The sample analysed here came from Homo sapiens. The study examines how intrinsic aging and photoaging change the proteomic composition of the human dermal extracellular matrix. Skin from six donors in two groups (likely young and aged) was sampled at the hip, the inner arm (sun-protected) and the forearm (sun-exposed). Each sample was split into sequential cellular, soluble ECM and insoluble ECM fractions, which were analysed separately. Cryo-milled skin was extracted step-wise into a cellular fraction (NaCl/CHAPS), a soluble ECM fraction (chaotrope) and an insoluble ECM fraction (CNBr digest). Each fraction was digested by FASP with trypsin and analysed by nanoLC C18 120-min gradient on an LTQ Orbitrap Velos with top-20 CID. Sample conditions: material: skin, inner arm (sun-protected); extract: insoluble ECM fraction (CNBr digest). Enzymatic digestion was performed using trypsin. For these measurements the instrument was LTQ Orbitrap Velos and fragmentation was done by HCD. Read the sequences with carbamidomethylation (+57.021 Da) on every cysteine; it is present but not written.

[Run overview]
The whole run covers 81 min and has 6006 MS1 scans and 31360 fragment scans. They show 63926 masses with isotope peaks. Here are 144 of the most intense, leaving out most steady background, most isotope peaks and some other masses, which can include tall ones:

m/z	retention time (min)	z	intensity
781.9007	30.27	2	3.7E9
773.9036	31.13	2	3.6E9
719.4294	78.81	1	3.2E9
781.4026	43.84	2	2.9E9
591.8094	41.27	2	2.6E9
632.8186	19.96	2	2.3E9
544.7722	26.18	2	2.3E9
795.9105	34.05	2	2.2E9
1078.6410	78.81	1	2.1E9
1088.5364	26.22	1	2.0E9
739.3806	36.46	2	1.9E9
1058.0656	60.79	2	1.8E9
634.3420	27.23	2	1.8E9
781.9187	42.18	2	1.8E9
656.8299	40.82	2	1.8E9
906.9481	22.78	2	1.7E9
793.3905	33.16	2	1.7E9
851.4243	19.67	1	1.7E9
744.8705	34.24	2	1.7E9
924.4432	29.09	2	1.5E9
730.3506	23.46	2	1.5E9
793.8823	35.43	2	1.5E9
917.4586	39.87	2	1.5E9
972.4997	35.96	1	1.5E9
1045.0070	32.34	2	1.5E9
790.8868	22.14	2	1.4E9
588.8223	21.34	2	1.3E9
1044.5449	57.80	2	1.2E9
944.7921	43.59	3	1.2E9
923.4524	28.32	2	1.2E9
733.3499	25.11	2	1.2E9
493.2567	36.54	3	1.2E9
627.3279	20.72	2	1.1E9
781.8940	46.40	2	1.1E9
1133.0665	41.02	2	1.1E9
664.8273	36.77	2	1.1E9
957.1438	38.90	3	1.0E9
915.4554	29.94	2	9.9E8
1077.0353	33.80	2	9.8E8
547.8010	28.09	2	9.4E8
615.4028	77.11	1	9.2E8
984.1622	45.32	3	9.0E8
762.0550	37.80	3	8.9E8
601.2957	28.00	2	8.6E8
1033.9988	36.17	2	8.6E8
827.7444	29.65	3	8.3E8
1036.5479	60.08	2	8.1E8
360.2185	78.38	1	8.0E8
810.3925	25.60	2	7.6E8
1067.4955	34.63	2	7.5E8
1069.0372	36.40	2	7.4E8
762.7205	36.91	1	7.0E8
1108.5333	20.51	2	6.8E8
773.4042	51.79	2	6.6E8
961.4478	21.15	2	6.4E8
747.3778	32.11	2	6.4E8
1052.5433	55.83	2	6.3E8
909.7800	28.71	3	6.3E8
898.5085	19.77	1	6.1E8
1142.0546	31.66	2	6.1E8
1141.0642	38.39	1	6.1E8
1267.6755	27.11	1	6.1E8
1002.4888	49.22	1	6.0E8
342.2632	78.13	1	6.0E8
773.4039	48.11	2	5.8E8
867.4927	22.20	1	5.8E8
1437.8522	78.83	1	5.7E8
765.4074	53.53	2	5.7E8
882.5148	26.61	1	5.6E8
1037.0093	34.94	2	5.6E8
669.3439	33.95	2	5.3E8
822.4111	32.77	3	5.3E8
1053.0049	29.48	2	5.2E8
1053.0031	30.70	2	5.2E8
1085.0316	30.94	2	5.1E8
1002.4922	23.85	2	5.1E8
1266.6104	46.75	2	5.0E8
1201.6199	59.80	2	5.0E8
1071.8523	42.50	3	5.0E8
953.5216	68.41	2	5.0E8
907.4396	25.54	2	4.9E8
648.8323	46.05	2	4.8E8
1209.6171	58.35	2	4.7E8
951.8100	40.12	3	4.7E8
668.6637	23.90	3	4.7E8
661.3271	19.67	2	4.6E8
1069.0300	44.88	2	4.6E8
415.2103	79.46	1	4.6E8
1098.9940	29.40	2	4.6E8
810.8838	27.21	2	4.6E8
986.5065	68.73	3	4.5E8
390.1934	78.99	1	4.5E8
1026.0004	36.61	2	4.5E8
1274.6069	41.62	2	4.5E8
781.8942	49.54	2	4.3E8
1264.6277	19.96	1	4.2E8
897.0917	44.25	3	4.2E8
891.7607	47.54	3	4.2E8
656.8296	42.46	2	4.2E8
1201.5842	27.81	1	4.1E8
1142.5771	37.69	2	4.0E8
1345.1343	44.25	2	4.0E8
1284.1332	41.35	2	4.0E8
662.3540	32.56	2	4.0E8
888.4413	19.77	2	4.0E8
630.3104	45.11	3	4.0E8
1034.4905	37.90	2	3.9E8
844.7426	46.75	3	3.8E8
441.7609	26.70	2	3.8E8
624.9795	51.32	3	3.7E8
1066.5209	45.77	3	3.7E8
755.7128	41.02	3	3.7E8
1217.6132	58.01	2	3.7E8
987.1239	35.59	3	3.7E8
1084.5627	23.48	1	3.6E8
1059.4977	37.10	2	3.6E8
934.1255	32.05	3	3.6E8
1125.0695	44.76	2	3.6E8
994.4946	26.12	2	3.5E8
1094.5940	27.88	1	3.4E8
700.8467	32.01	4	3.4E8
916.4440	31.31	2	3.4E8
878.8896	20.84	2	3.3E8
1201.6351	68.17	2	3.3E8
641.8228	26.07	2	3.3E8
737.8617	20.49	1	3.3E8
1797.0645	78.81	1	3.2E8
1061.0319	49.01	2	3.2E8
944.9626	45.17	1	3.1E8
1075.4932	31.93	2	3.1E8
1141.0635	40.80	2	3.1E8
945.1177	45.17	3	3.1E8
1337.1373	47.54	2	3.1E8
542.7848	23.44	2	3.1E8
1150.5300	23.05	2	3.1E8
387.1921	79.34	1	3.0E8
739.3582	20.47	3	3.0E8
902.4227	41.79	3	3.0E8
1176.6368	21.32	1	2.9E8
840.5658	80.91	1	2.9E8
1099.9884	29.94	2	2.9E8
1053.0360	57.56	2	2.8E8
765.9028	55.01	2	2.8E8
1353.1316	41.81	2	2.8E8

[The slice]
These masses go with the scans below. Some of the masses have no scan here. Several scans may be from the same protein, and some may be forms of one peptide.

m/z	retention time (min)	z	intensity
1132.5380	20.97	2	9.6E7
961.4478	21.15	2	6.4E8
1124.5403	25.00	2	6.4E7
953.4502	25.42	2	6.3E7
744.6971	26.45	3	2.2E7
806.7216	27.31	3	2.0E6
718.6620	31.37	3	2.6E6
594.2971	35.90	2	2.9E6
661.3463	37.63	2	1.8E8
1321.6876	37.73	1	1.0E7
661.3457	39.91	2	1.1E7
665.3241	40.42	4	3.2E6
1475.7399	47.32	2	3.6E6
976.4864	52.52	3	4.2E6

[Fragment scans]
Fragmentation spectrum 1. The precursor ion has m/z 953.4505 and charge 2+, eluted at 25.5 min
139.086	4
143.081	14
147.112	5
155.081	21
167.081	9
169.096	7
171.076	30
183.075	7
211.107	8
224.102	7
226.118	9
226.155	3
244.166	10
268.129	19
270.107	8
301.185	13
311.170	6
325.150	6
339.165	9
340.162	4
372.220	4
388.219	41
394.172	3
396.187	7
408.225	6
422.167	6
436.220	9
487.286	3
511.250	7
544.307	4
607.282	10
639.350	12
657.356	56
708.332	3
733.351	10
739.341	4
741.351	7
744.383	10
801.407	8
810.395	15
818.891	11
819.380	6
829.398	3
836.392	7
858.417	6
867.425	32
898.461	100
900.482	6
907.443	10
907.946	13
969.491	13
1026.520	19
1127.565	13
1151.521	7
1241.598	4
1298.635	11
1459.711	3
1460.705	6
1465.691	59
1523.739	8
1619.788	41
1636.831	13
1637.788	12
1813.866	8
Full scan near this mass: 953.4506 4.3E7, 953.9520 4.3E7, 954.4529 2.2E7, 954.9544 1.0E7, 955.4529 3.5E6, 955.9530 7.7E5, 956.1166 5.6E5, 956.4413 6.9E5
Sequences that fit: {"DGPP[+15.9949]GPAGNTGAPGSP[+15.9949]GVSGPK": 0.75}
Protein: Collagen alpha-1(III) chain (COL3A1, P02461), if the peptide is right
Peak annotations:
  143.081 internal P[+15.9949]G-CO
  147.112 y1
  155.081 internal GP
  169.096 internal PA
  171.076 internal P[+15.9949]G
  211.107 internal PP[+15.9949]
  226.118 internal GPA
  226.155 y2-H2O
  244.166 y2
  268.129 internal GPP[+15.9949]
  270.107 b3
  301.185 y3
  325.150 internal GPP[+15.9949]G
  339.165 internal P[+15.9949]GPA
  340.162 internal PAGN
  388.219 y4
  396.187 internal P[+15.9949]GPAG
  422.167 b5-H2O
  436.220 internal PP[+15.9949]GPA
  487.286 y5
  511.250 internal PGSP[+15.9949]GV
  544.307 y6
  639.350 y7-H2O
  657.356 y7
  744.383 y8
  801.407 y9
  810.395 y19-NH3++
  818.891 y19++
  858.417 y20-H2O++
  867.425 y20++
  898.461 y10
  969.491 y11
  1026.520 y12
  1127.565 y13
  1241.598 y14
  1298.635 y15
  1523.739 y18

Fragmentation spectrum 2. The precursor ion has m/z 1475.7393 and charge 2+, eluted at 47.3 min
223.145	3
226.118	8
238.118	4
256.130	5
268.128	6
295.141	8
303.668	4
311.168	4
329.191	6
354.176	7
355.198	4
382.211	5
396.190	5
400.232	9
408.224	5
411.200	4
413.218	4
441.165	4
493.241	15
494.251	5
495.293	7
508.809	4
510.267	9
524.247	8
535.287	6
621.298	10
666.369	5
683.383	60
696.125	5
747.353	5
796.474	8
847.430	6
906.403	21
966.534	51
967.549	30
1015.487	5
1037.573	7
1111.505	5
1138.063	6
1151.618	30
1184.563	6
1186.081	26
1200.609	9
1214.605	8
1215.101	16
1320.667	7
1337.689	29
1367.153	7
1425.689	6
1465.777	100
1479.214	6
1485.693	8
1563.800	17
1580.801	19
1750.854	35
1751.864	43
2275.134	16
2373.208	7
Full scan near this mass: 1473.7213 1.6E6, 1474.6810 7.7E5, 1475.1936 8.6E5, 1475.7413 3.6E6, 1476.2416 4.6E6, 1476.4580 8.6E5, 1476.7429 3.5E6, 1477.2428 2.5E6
Sequences that fit: {"GPTGPIGPP[+15.9949]GPAGQP[+15.9949]GDKGEGGAP[+15.9949]GLP[+15.9949]GIAGPR": 0.35}
Protein: Collagen alpha-1(III) chain (COL3A1, P02461), if the peptide is right
Peak annotations:
  226.118 internal GPA
  238.118 b3-H2O
  256.130 b3
  268.128 internal GPP[+15.9949]
  295.141 b4-H2O
  329.191 y3
  354.176 internal PAGQ
  355.198 internal AP[+15.9949]GL
  396.190 internal P[+15.9949]GPAG
  400.232 y4
  493.241 internal PP[+15.9949]GPAG
  524.247 internal P[+15.9949]GPAGQ
  535.287 internal PIGPP[+15.9949]G
  666.369 y7-NH3
  683.383 y7
  796.474 y8
  847.430 b10
  966.534 y10
  1037.573 y11
  1151.618 y13
  1186.081 y26++
  1200.609 b14
  1214.605 y27++
  1215.101 y27++ iso1
  1320.667 y15-NH3
  1337.689 y15
  1465.777 y16
  1485.693 b17
  1563.800 y17-NH3
  1580.801 y17
  1750.854 y19
  1751.864 y19 iso1

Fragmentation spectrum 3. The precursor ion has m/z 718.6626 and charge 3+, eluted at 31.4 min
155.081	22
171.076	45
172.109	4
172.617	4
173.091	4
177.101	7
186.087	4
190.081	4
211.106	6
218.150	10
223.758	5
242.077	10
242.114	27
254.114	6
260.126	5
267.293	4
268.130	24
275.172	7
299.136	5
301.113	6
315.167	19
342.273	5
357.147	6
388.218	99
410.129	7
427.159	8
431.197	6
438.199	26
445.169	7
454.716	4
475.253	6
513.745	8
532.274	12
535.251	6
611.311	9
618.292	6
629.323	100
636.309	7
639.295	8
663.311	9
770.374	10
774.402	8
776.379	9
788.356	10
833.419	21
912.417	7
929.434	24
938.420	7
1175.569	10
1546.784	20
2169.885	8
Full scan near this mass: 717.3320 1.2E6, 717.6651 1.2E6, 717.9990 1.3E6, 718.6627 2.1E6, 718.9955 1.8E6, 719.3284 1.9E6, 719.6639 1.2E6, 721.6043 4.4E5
Sequences that fit: {"GSDGQP[+15.9949]GPP[+15.9949]GPP[+15.9949]GTAGFPGSP[+15.9949]GAK": 0.35}
Protein: Collagen alpha-1(III) chain (COL3A1, P02461), if the peptide is right
Peak annotations:
  155.081 internal GP
  171.076 internal P[+15.9949]G
  173.091 internal TA
  186.087 internal GQ
  211.106 internal PP[+15.9949]
  218.150 y2
  242.077 b3-H2O
  242.114 internal QP[+15.9949]
  268.130 internal P[+15.9949]GP
  275.172 y3
  299.136 internal GQP[+15.9949]
  301.113 internal DGQ
  315.167 y7++
  388.218 y4
  427.159 b5-H2O
  438.199 internal P[+15.9949]GPP[+15.9949]G
  445.169 b5
  475.253 y5
  532.274 y6
  535.251 internal P[+15.9949]GPP[+15.9949]GP
  611.311 y7-H2O
  629.323 y7
  770.374 y17++
  833.419 y9
  1175.569 y13

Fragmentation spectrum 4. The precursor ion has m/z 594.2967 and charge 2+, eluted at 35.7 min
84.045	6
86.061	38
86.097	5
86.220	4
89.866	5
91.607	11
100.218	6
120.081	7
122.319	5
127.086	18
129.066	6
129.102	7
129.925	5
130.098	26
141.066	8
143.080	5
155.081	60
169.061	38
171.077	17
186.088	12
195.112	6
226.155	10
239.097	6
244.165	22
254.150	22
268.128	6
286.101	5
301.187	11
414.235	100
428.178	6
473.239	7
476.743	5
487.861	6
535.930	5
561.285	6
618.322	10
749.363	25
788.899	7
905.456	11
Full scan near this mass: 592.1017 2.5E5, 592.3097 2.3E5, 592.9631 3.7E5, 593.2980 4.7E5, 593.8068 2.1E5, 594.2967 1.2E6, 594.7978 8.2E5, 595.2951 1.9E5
Sequences that fit: {"GQPGVMGFP[+15.9949]GPK": 0.90}
Protein: Collagen alpha-1(III) chain (COL3A1, P02461) (or a close relative)
Peak annotations:
  84.045 immonium Q-NH3
  120.081 immonium F
  127.086 internal PG-CO
  129.102 y1-H2O
  143.080 internal P[+15.9949]G-CO
  155.081 internal PG
  169.061 b2-NH3
  171.077 internal P[+15.9949]G
  186.088 b2
  226.155 y2-H2O
  244.165 y2
  254.150 internal PGV
  268.128 internal P[+15.9949]GP
  301.187 y3
  414.235 y4
  618.322 y6
  749.363 y7
  905.456 y9

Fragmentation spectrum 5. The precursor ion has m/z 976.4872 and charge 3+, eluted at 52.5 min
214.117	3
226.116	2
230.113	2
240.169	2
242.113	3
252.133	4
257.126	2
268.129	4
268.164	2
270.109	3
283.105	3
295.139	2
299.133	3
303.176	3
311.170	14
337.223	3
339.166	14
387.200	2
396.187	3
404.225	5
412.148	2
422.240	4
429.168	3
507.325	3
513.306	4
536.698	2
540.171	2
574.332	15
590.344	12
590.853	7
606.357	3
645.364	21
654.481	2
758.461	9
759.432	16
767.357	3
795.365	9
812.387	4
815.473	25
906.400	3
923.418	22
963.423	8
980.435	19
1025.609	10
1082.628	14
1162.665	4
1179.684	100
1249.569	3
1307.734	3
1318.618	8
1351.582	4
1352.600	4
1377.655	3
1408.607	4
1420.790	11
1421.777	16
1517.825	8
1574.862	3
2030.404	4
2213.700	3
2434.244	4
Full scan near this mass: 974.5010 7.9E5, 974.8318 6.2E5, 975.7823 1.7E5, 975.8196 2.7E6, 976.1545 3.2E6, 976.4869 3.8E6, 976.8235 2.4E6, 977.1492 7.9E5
Sequences that fit: {"GDAGQP[+15.9949]GEKGSPGAQGPP[+15.9949]GAPGPLGIAGITGAR": 0.15, "GDAGQPGEKGSP[+15.9949]GAQGPP[+15.9949]GAPGPLGIAGITGAR": 0.10}
Protein: Collagen alpha-1(III) chain (COL3A1, P02461), if the peptide is right
Peak annotations (best match):
  214.117 internal QP[+15.9949]-CO
  226.116 internal PGA
  230.113 internal TGA
  242.113 internal QP[+15.9949]
  252.133 internal PGP
  257.126 internal AGQ
  268.129 internal GPP[+15.9949]
  268.164 internal GPL
  283.105 b4-H2O
  299.133 internal GQP[+15.9949]
  303.176 y3
  339.166 internal PP[+15.9949]GA
  387.200 y4-NH3
  396.187 internal QGPP[+15.9949]
  404.225 y4
  412.148 b5-NH3
  422.240 internal PGPLG
  429.168 b5
  513.306 y11++
  574.332 y6
  590.344 y13++
  645.364 y7
  758.461 y8
  759.432 y17++
  815.473 y9
  923.418 b21++
  1025.609 y11
  1082.628 y12
  1162.665 y13-NH3
  1179.684 y13
  1307.734 y15
  1420.790 y16
  1517.825 y17
  1574.862 y18

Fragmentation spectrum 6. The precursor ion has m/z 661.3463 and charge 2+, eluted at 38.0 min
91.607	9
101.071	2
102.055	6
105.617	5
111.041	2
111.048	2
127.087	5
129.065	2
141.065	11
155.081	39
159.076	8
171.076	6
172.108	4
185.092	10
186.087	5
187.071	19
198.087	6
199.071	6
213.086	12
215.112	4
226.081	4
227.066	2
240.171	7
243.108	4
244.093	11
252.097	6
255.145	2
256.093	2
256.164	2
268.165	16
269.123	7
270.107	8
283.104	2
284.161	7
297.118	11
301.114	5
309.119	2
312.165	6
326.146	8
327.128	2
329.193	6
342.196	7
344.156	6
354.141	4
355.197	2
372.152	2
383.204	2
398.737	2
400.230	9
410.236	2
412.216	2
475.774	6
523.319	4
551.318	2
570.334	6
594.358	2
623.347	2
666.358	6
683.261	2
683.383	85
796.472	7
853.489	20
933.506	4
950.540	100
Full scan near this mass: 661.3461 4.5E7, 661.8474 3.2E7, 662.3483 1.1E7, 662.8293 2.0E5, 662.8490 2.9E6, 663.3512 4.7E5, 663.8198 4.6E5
Sequences that fit: {"GEGGAPGLP[+15.9949]GIAGPR": 0.90}
Protein: Collagen alpha-1(III) chain (COL3A1, P02461)
Peak annotations:
  101.071 internal GA-CO
  102.055 immonium E
  127.087 internal PG-CO
  129.065 internal GA
  155.081 internal PG
  159.076 a2
  171.076 internal P[+15.9949]G
  186.087 internal GGA
  187.071 b2
  226.081 b3-H2O
  244.093 b3
  255.145 y2-NH3
  268.165 internal PGL
  283.104 b4-H2O
  284.161 internal GLP[+15.9949]
  301.114 b4
  312.165 y3-NH3
  329.193 y3
  342.196 y7++
  344.156 a5
  354.141 b5-H2O
  355.197 internal P[+15.9949]GIA
  372.152 b5
  383.204 y4-NH3
  398.737 y8++
  400.230 y4
  412.216 internal P[+15.9949]GIAG
  475.774 y10++
  551.318 internal PGLP[+15.9949]GI
  570.334 y6
  666.358 y7-NH3
  683.383 y7
  796.472 y8
  853.489 y9
  933.506 y10-NH3
  950.540 y10

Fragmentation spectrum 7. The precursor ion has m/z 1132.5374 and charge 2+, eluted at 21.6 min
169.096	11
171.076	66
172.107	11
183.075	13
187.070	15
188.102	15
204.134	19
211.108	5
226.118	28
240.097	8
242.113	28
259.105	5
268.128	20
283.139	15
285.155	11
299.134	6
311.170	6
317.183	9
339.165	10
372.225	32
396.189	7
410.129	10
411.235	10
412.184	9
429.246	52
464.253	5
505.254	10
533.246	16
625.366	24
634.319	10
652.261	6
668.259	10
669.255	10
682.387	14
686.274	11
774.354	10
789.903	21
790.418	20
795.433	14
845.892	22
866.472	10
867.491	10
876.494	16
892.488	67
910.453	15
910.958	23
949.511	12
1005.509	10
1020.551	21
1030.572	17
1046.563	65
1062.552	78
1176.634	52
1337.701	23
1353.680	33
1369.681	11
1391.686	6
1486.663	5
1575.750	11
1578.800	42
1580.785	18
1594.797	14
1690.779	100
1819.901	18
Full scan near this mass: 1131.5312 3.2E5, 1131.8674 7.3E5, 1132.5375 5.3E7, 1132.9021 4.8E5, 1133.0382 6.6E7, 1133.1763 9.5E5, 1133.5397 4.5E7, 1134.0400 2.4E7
Sequences that fit: {"GENGSP[+15.9949]GAP[+15.9949]GAPGHPGPP[+15.9949]GPVGPAGK": 0.30, "GENGSP[+15.9949]GAPGAP[+15.9949]GHPGPP[+15.9949]GPVGPAGK": 0.25, "GENGSP[+15.9949]GAPGAPGHP[+15.9949]GPP[+15.9949]GPVGPAGK": 0.20}
Protein: Collagen alpha-1(III) chain (COL3A1, P02461), if the peptide is right
Peak annotations (best match):
  187.070 b2
  204.134 y2
  226.118 internal GAP
  242.113 internal P[+15.9949]GA
  259.105 internal NGS
  268.128 internal GPP[+15.9949]
  283.139 internal GAPG
  299.134 internal GAP[+15.9949]G
  311.170 internal GPVG
  339.165 internal P[+15.9949]GAP
  372.225 y4
  396.189 internal P[+15.9949]GAPG
  412.184 internal P[+15.9949]GAP[+15.9949]G
  429.246 y5
  464.253 internal PP[+15.9949]GPV
  533.246 internal P[+15.9949]GAPGH
  625.366 y7
  668.259 b8-H2O
  682.387 y8
  686.274 b8
  789.903 y18++
  795.433 y9
  892.488 y10
  910.453 y21++
  910.958 y21++ iso1
  949.511 y11
  1046.563 y12
  1337.701 y15
  1578.800 y18
  1819.901 y21

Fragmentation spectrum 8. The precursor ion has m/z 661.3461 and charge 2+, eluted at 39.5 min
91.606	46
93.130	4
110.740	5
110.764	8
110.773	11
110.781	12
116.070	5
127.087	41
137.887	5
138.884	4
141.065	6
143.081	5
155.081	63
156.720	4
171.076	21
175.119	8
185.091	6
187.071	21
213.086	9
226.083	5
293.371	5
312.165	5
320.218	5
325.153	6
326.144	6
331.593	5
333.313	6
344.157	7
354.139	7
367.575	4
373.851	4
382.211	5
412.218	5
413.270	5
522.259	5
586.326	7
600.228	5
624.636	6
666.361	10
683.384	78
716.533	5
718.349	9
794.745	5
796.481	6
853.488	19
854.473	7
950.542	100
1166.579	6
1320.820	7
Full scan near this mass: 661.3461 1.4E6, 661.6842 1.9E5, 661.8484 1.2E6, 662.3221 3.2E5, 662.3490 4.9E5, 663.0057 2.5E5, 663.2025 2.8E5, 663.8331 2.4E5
Same precursor as scan 6. The peaks in common include scan 6's b2, y7, y9 and y10.
Sequences that fit: {"GEGGAPGLP[+15.9949]GIAGPR": 0.60, "GEGGAPGLPGIAGP[+15.9949]R": 0.10}
Protein: Collagen alpha-1(III) chain (COL3A1, P02461), if the peptide is right
Peak annotations (best match):
  127.087 internal PG-CO
  143.081 internal P[+15.9949]G-CO
  155.081 internal PG
  171.076 internal P[+15.9949]G
  175.119 y1
  187.071 b2
  226.083 b3-H2O
  312.165 y3-NH3
  354.139 b5-H2O
  412.218 internal P[+15.9949]GIAG
  666.361 y7-NH3
  683.384 y7
  853.488 y9
  950.542 y10

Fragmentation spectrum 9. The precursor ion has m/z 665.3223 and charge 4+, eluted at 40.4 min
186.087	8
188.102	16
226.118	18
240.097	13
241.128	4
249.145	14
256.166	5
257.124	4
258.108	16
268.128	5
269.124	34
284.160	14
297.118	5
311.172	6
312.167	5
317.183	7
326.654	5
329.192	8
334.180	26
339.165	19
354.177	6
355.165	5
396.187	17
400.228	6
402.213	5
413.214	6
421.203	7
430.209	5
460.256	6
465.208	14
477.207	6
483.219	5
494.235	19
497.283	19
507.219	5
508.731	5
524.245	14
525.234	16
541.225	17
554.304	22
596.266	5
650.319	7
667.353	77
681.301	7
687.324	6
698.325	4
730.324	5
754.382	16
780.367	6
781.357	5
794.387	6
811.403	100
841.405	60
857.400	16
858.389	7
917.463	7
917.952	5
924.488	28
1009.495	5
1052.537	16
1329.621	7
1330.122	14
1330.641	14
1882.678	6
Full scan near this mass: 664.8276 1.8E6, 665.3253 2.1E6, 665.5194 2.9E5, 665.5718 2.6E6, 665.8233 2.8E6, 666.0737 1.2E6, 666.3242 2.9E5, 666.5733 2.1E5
Sequences that fit: {"GFPGNPGAP[+15.9949]GSP[+15.9949]GPAGQQGAIGSP[+15.9949]GPAGPR": 0.30}
Protein: Collagen alpha-1(III) chain (COL3A1, P02461), if the peptide is right
Peak annotations:
  186.087 internal GQ
  226.118 internal PGA
  240.097 internal P[+15.9949]GS-H2O
  249.145 y5++
  257.124 internal QQ
  258.108 internal P[+15.9949]GS
  268.128 internal P[+15.9949]GP
  269.124 internal PGN
  312.167 y3-NH3
  329.192 y3
  334.180 y7++
  339.165 internal PGAP[+15.9949]
  354.177 internal PAGQ
  396.187 internal PGAP[+15.9949]G
  400.228 y4
  483.219 internal PGAP[+15.9949]GS
  494.235 internal PGNPGA
  497.283 y5
  524.245 internal P[+15.9949]GPAGQ
  554.304 y6
  650.319 y7-NH3
  667.353 y7
  681.301 b8-NH3
  698.325 b8
  754.382 y8
  811.403 y9
  924.488 y10
  1052.537 y12

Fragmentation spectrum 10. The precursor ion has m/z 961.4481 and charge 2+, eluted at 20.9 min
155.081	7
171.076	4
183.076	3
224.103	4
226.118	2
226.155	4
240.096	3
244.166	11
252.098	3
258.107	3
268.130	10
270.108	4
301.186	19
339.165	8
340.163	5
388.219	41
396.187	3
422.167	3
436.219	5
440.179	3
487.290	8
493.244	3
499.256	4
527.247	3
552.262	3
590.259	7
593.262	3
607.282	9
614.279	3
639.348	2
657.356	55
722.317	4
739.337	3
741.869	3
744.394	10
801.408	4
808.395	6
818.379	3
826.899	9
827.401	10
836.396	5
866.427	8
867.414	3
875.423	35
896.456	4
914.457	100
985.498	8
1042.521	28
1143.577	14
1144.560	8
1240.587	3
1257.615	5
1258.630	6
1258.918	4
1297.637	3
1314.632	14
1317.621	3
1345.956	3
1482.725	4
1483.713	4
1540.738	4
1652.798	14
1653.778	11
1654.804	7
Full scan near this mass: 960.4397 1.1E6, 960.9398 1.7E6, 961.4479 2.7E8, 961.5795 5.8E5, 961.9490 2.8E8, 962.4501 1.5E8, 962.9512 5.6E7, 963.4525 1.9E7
Sequences that fit: {"DGPP[+15.9949]GPAGNTGAP[+15.9949]GSP[+15.9949]GVSGPK": 0.75}
Protein: Collagen alpha-1(III) chain (COL3A1, P02461), if the peptide is right
Peak annotations:
  155.081 internal GP
  171.076 internal P[+15.9949]G
  226.118 internal GPA
  226.155 y2-H2O
  240.096 internal P[+15.9949]GS-H2O
  244.166 y2
  252.098 b3-H2O
  258.107 internal P[+15.9949]GS
  268.130 internal GPP[+15.9949]
  270.108 b3
  301.186 y3
  339.165 internal P[+15.9949]GPA
  340.163 internal PAGN
  388.219 y4
  396.187 internal P[+15.9949]GPAG
  422.167 b5-H2O
  436.219 internal PP[+15.9949]GPA
  440.179 b5
  487.290 y5
  493.244 y11++
  527.247 internal P[+15.9949]GSP[+15.9949]GV
  590.259 b7-H2O
  639.348 y7-H2O
  657.356 y7
  741.869 y17++
  744.394 y8
  801.408 y9
  818.379 y19-NH3++
  826.899 y19++
  827.401 y19++ iso1
  866.427 y20-H2O++
  875.423 y20++
  896.456 y10-H2O
  914.457 y10
  985.498 y11
  1042.521 y12
  1143.577 y13
  1240.587 y14-NH3
  1257.615 y14
  1314.632 y15
  1482.725 y17
  1652.798 y19

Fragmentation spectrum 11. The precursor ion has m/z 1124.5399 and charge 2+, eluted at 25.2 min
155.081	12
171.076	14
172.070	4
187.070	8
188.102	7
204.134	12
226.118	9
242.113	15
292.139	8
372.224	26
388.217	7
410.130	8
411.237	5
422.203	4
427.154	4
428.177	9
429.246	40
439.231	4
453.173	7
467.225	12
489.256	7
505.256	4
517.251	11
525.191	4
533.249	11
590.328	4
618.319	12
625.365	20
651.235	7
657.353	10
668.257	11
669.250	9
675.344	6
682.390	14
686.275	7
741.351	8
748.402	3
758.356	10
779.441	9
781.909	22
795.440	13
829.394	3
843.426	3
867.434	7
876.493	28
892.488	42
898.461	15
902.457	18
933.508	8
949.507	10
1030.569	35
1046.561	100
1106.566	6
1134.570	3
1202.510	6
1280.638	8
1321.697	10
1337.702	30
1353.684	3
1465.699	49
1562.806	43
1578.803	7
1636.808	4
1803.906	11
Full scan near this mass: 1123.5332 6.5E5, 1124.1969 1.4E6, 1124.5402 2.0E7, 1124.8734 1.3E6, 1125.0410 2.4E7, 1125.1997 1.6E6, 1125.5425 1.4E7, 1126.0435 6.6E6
Sequences that fit: {"GENGSP[+15.9949]GAPGAPGHPGPP[+15.9949]GPVGPAGK": 0.50, "GENGSP[+15.9949]GAPGAPGHP[+15.9949]GPPGPVGPAGK": 0.20}
Protein: Collagen alpha-1(III) chain (COL3A1, P02461), if the peptide is right
Peak annotations (best match):
  155.081 internal PG
  171.076 internal P[+15.9949]G
  172.070 internal NG
  187.070 b2
  204.134 y2
  226.118 internal GAP
  242.113 internal P[+15.9949]GA
  292.139 internal PGH
  372.224 y4
  422.203 internal PGPP[+15.9949]G
  427.154 b5-H2O
  429.246 y5
  467.225 internal P[+15.9949]GAPGA
  517.251 internal PGAPGH
  625.365 y7
  668.257 b8-H2O
  669.250 b8-NH3
  682.390 y8
  686.275 b8
  781.909 y18++
  795.440 y9
  892.488 y10
  902.457 y21++
  949.507 y11
  1046.561 y12
  1202.510 b14
  1337.702 y15
  1562.806 y18
  1803.906 y21

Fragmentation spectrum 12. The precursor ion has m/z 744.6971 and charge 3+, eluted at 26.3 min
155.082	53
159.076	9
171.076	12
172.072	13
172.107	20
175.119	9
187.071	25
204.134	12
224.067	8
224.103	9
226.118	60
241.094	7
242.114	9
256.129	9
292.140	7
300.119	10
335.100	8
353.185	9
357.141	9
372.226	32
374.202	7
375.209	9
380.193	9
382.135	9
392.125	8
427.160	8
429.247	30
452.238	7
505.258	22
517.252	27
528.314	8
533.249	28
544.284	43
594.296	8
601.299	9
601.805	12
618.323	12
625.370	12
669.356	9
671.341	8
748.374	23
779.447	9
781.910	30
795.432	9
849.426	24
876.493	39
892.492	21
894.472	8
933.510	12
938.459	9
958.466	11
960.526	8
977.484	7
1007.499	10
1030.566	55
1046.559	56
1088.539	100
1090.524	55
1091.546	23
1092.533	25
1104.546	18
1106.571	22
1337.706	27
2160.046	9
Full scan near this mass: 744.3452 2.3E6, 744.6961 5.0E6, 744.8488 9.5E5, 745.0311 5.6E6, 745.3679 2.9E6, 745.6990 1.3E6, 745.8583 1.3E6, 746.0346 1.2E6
Sequences that fit: {"GENGSPGAPGAP[+15.9949]GHPGPPGPVGPAGK": 0.40, "GENGSPGAPGAPGHP[+15.9949]GPPGPVGPAGK": 0.30}
Protein: Collagen alpha-1(III) chain (COL3A1, P02461), if the peptide is right
Peak annotations (best match):
  159.076 a2
  187.071 b2
  204.134 y2
  224.103 internal GSP-H2O
  226.118 internal PGA
  242.114 internal GSP
  292.140 internal GHP
  372.226 y4
  380.193 internal PGAPG
  427.160 b5-H2O
  429.247 y5
  528.314 y6
  533.249 internal PGAP[+15.9949]GH
  625.370 y7
  669.356 y15++
  779.447 y9
  781.910 y18++
  876.493 y10
  894.472 y21++
  933.510 y11
  1030.566 y12
  1337.706 y15

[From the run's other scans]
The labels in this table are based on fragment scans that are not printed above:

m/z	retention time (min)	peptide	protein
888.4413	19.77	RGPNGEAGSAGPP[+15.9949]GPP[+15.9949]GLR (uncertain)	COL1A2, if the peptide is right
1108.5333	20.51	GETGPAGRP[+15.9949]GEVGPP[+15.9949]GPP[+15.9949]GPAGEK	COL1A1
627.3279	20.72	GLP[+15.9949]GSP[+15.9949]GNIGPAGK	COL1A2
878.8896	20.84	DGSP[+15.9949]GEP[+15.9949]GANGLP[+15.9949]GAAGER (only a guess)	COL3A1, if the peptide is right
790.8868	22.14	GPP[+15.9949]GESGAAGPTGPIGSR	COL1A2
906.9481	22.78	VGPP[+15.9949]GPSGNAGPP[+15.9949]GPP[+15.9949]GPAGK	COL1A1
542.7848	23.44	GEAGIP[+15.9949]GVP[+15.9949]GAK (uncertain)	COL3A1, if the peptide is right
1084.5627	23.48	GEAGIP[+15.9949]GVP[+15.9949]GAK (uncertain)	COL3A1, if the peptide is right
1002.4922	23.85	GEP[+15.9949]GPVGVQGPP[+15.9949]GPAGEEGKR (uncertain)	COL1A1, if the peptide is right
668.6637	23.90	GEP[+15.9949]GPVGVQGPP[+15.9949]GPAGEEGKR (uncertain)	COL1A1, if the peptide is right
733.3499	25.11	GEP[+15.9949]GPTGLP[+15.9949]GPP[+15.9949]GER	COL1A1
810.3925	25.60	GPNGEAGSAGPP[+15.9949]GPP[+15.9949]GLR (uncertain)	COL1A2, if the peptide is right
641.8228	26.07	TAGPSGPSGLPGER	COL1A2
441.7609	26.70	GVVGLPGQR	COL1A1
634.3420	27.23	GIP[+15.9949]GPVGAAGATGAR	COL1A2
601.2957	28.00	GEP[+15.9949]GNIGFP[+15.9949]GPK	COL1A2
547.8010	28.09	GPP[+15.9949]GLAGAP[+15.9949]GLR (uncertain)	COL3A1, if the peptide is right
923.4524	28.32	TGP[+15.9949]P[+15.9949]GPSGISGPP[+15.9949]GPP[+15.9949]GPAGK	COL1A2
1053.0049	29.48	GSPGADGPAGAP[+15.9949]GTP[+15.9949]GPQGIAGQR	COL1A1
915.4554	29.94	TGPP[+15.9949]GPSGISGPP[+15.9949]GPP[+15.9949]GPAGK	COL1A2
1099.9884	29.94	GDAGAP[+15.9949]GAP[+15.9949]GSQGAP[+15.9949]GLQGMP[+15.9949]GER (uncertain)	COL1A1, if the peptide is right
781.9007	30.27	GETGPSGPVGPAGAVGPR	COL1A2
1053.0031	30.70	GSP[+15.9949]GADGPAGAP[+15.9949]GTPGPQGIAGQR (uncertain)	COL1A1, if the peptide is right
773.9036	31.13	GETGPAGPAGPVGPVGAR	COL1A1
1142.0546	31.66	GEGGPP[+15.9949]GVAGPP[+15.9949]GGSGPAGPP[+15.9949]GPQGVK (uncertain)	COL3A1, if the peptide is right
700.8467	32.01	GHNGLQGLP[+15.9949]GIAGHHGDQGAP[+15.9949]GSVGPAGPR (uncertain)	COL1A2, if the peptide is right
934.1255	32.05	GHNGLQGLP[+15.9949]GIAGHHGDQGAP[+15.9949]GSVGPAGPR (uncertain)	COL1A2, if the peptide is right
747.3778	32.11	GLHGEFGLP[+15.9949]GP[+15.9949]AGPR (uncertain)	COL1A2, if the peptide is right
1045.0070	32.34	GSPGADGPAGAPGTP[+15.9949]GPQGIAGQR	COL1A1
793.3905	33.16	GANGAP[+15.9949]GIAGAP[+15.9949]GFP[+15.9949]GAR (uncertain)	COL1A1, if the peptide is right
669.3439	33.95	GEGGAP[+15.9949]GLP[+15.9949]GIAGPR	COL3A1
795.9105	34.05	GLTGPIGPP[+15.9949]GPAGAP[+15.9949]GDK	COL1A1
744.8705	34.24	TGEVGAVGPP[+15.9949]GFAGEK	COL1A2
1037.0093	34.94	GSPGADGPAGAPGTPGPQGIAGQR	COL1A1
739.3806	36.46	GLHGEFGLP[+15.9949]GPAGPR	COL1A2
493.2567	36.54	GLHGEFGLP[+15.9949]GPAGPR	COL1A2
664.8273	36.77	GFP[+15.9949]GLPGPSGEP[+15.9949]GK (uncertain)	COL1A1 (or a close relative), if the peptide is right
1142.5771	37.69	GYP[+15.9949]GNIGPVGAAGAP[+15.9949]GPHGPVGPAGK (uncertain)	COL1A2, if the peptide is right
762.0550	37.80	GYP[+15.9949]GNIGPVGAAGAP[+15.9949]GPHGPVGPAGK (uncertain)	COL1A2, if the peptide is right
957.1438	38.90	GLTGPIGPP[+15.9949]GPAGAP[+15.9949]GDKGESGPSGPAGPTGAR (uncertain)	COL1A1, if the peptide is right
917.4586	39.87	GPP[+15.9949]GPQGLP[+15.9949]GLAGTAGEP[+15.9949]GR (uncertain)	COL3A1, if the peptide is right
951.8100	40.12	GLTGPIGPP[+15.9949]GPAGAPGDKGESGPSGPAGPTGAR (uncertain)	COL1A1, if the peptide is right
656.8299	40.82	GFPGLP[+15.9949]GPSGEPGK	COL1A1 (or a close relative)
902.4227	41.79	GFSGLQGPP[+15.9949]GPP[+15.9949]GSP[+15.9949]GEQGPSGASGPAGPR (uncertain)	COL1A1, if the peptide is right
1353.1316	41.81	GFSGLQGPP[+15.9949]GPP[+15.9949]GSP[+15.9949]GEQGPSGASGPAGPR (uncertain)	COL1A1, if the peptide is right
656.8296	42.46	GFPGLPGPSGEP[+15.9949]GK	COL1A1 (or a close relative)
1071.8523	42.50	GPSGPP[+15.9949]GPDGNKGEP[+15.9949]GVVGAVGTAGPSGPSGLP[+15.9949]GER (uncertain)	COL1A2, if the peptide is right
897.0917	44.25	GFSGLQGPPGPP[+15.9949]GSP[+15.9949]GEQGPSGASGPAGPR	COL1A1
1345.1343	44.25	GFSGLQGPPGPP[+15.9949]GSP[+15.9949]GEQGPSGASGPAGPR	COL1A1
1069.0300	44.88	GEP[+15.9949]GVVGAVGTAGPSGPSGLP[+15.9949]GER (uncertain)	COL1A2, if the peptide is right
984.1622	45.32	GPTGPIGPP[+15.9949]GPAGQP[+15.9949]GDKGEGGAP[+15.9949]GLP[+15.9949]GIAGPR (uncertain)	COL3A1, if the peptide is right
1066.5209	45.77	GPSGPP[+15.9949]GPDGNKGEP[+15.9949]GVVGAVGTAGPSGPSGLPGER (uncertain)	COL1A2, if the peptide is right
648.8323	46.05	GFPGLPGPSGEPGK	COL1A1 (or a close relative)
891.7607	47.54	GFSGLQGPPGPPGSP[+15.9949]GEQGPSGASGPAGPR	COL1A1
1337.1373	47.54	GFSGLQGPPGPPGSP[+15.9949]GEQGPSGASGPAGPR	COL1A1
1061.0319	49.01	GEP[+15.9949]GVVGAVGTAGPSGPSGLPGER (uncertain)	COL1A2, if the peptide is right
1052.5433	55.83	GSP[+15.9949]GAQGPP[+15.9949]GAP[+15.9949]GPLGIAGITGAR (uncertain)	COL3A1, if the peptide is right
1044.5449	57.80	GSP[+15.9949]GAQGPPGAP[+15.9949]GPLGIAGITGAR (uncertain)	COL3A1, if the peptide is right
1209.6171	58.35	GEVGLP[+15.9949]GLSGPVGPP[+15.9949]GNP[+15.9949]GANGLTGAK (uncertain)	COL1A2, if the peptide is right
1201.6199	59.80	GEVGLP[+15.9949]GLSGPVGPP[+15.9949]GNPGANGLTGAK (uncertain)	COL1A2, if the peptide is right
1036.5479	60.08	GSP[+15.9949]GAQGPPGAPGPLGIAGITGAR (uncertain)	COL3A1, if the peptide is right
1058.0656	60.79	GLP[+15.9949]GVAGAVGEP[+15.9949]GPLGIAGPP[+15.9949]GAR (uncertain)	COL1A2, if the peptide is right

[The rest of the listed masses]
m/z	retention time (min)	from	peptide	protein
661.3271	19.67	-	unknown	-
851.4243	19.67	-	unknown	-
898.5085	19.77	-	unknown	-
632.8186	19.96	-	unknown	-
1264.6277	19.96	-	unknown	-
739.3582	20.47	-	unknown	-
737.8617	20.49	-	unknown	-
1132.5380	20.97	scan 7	GENGSP[+15.9949]GAP[+15.9949]GAPGHPGPP[+15.9949]GPVGPAGK (only a guess)	COL3A1, if the peptide is right
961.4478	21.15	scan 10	DGPP[+15.9949]GPAGNTGAP[+15.9949]GSP[+15.9949]GVSGPK (uncertain)	COL3A1, if the peptide is right
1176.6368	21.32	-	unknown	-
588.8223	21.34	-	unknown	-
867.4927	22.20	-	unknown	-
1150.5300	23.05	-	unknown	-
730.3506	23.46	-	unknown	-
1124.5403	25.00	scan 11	GENGSP[+15.9949]GAPGAPGHPGPP[+15.9949]GPVGPAGK (only a guess)	COL3A1, if the peptide is right
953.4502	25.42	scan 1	DGPP[+15.9949]GPAGNTGAPGSP[+15.9949]GVSGPK (uncertain)	COL3A1, if the peptide is right
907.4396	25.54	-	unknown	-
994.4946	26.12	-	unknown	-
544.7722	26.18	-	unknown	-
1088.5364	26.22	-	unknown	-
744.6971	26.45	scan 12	GENGSPGAPGAP[+15.9949]GHPGPPGPVGPAGK (only a guess)	COL3A1, if the peptide is right
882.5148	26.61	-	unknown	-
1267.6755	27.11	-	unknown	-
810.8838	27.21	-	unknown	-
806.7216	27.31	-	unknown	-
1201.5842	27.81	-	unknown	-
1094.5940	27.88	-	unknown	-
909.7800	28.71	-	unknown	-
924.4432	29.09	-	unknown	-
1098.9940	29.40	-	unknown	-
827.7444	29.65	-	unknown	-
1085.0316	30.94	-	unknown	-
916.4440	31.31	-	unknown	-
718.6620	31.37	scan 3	GSDGQP[+15.9949]GPP[+15.9949]GPP[+15.9949]GTAGFPGSP[+15.9949]GAK (only a guess)	COL3A1, if the peptide is right
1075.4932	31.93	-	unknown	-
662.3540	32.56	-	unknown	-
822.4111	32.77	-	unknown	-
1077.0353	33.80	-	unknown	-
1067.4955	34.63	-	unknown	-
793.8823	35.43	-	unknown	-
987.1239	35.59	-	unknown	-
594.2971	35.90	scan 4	GQPGVMGFP[+15.9949]GPK	COL3A1 (or a close relative)
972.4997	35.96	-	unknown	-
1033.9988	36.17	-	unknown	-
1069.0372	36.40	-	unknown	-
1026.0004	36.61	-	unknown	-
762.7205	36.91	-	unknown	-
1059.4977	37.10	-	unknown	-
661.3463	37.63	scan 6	GEGGAPGLP[+15.9949]GIAGPR	COL3A1
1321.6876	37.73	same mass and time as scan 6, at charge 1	GEGGAPGLP[+15.9949]GIAGPR	COL3A1
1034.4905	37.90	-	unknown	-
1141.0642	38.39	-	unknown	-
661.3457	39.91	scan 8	GEGGAPGLP[+15.9949]GIAGPR (uncertain)	COL3A1, if the peptide is right
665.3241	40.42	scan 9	GFPGNPGAP[+15.9949]GSP[+15.9949]GPAGQQGAIGSP[+15.9949]GPAGPR (only a guess)	COL3A1, if the peptide is right
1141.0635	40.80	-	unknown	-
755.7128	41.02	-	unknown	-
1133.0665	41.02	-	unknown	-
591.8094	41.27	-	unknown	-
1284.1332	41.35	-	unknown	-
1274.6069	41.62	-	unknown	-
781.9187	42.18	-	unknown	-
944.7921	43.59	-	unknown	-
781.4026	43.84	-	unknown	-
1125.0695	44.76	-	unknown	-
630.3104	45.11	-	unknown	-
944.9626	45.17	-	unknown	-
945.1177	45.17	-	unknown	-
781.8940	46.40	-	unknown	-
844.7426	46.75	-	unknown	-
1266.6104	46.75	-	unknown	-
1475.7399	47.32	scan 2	GPTGPIGPP[+15.9949]GPAGQP[+15.9949]GDKGEGGAP[+15.9949]GLP[+15.9949]GIAGPR (only a guess)	COL3A1, if the peptide is right
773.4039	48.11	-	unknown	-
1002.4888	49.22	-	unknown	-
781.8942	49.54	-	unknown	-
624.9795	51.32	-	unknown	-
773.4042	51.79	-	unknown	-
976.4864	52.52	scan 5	GDAGQP[+15.9949]GEKGSPGAQGPP[+15.9949]GAPGPLGIAGITGAR (only a guess)	COL3A1, if the peptide is right
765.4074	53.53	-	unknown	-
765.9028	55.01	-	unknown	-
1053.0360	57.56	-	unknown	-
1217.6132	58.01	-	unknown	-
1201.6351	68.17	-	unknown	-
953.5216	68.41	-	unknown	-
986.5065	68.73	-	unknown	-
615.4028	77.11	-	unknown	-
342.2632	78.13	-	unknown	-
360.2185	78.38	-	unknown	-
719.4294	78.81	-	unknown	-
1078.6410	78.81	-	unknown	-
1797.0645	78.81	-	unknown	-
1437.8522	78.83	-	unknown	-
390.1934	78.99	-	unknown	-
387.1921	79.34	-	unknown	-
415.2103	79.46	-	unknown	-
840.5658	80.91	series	probably a PEG-type polymer or detergent, in a series 44.026 Da apart in neutral mass	-

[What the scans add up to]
- Scans 4 and 6: 2 peptides of Collagen alpha-1(III) chain (COL3A1, P02461). These scans cover residues 573-584 and 780-794 of its 1466 residues. 1 of the peptides could also come from a close relative. Scans 1, 2, 3, 5, 7, 8, 9, 10, 11 and 12 may belong here too.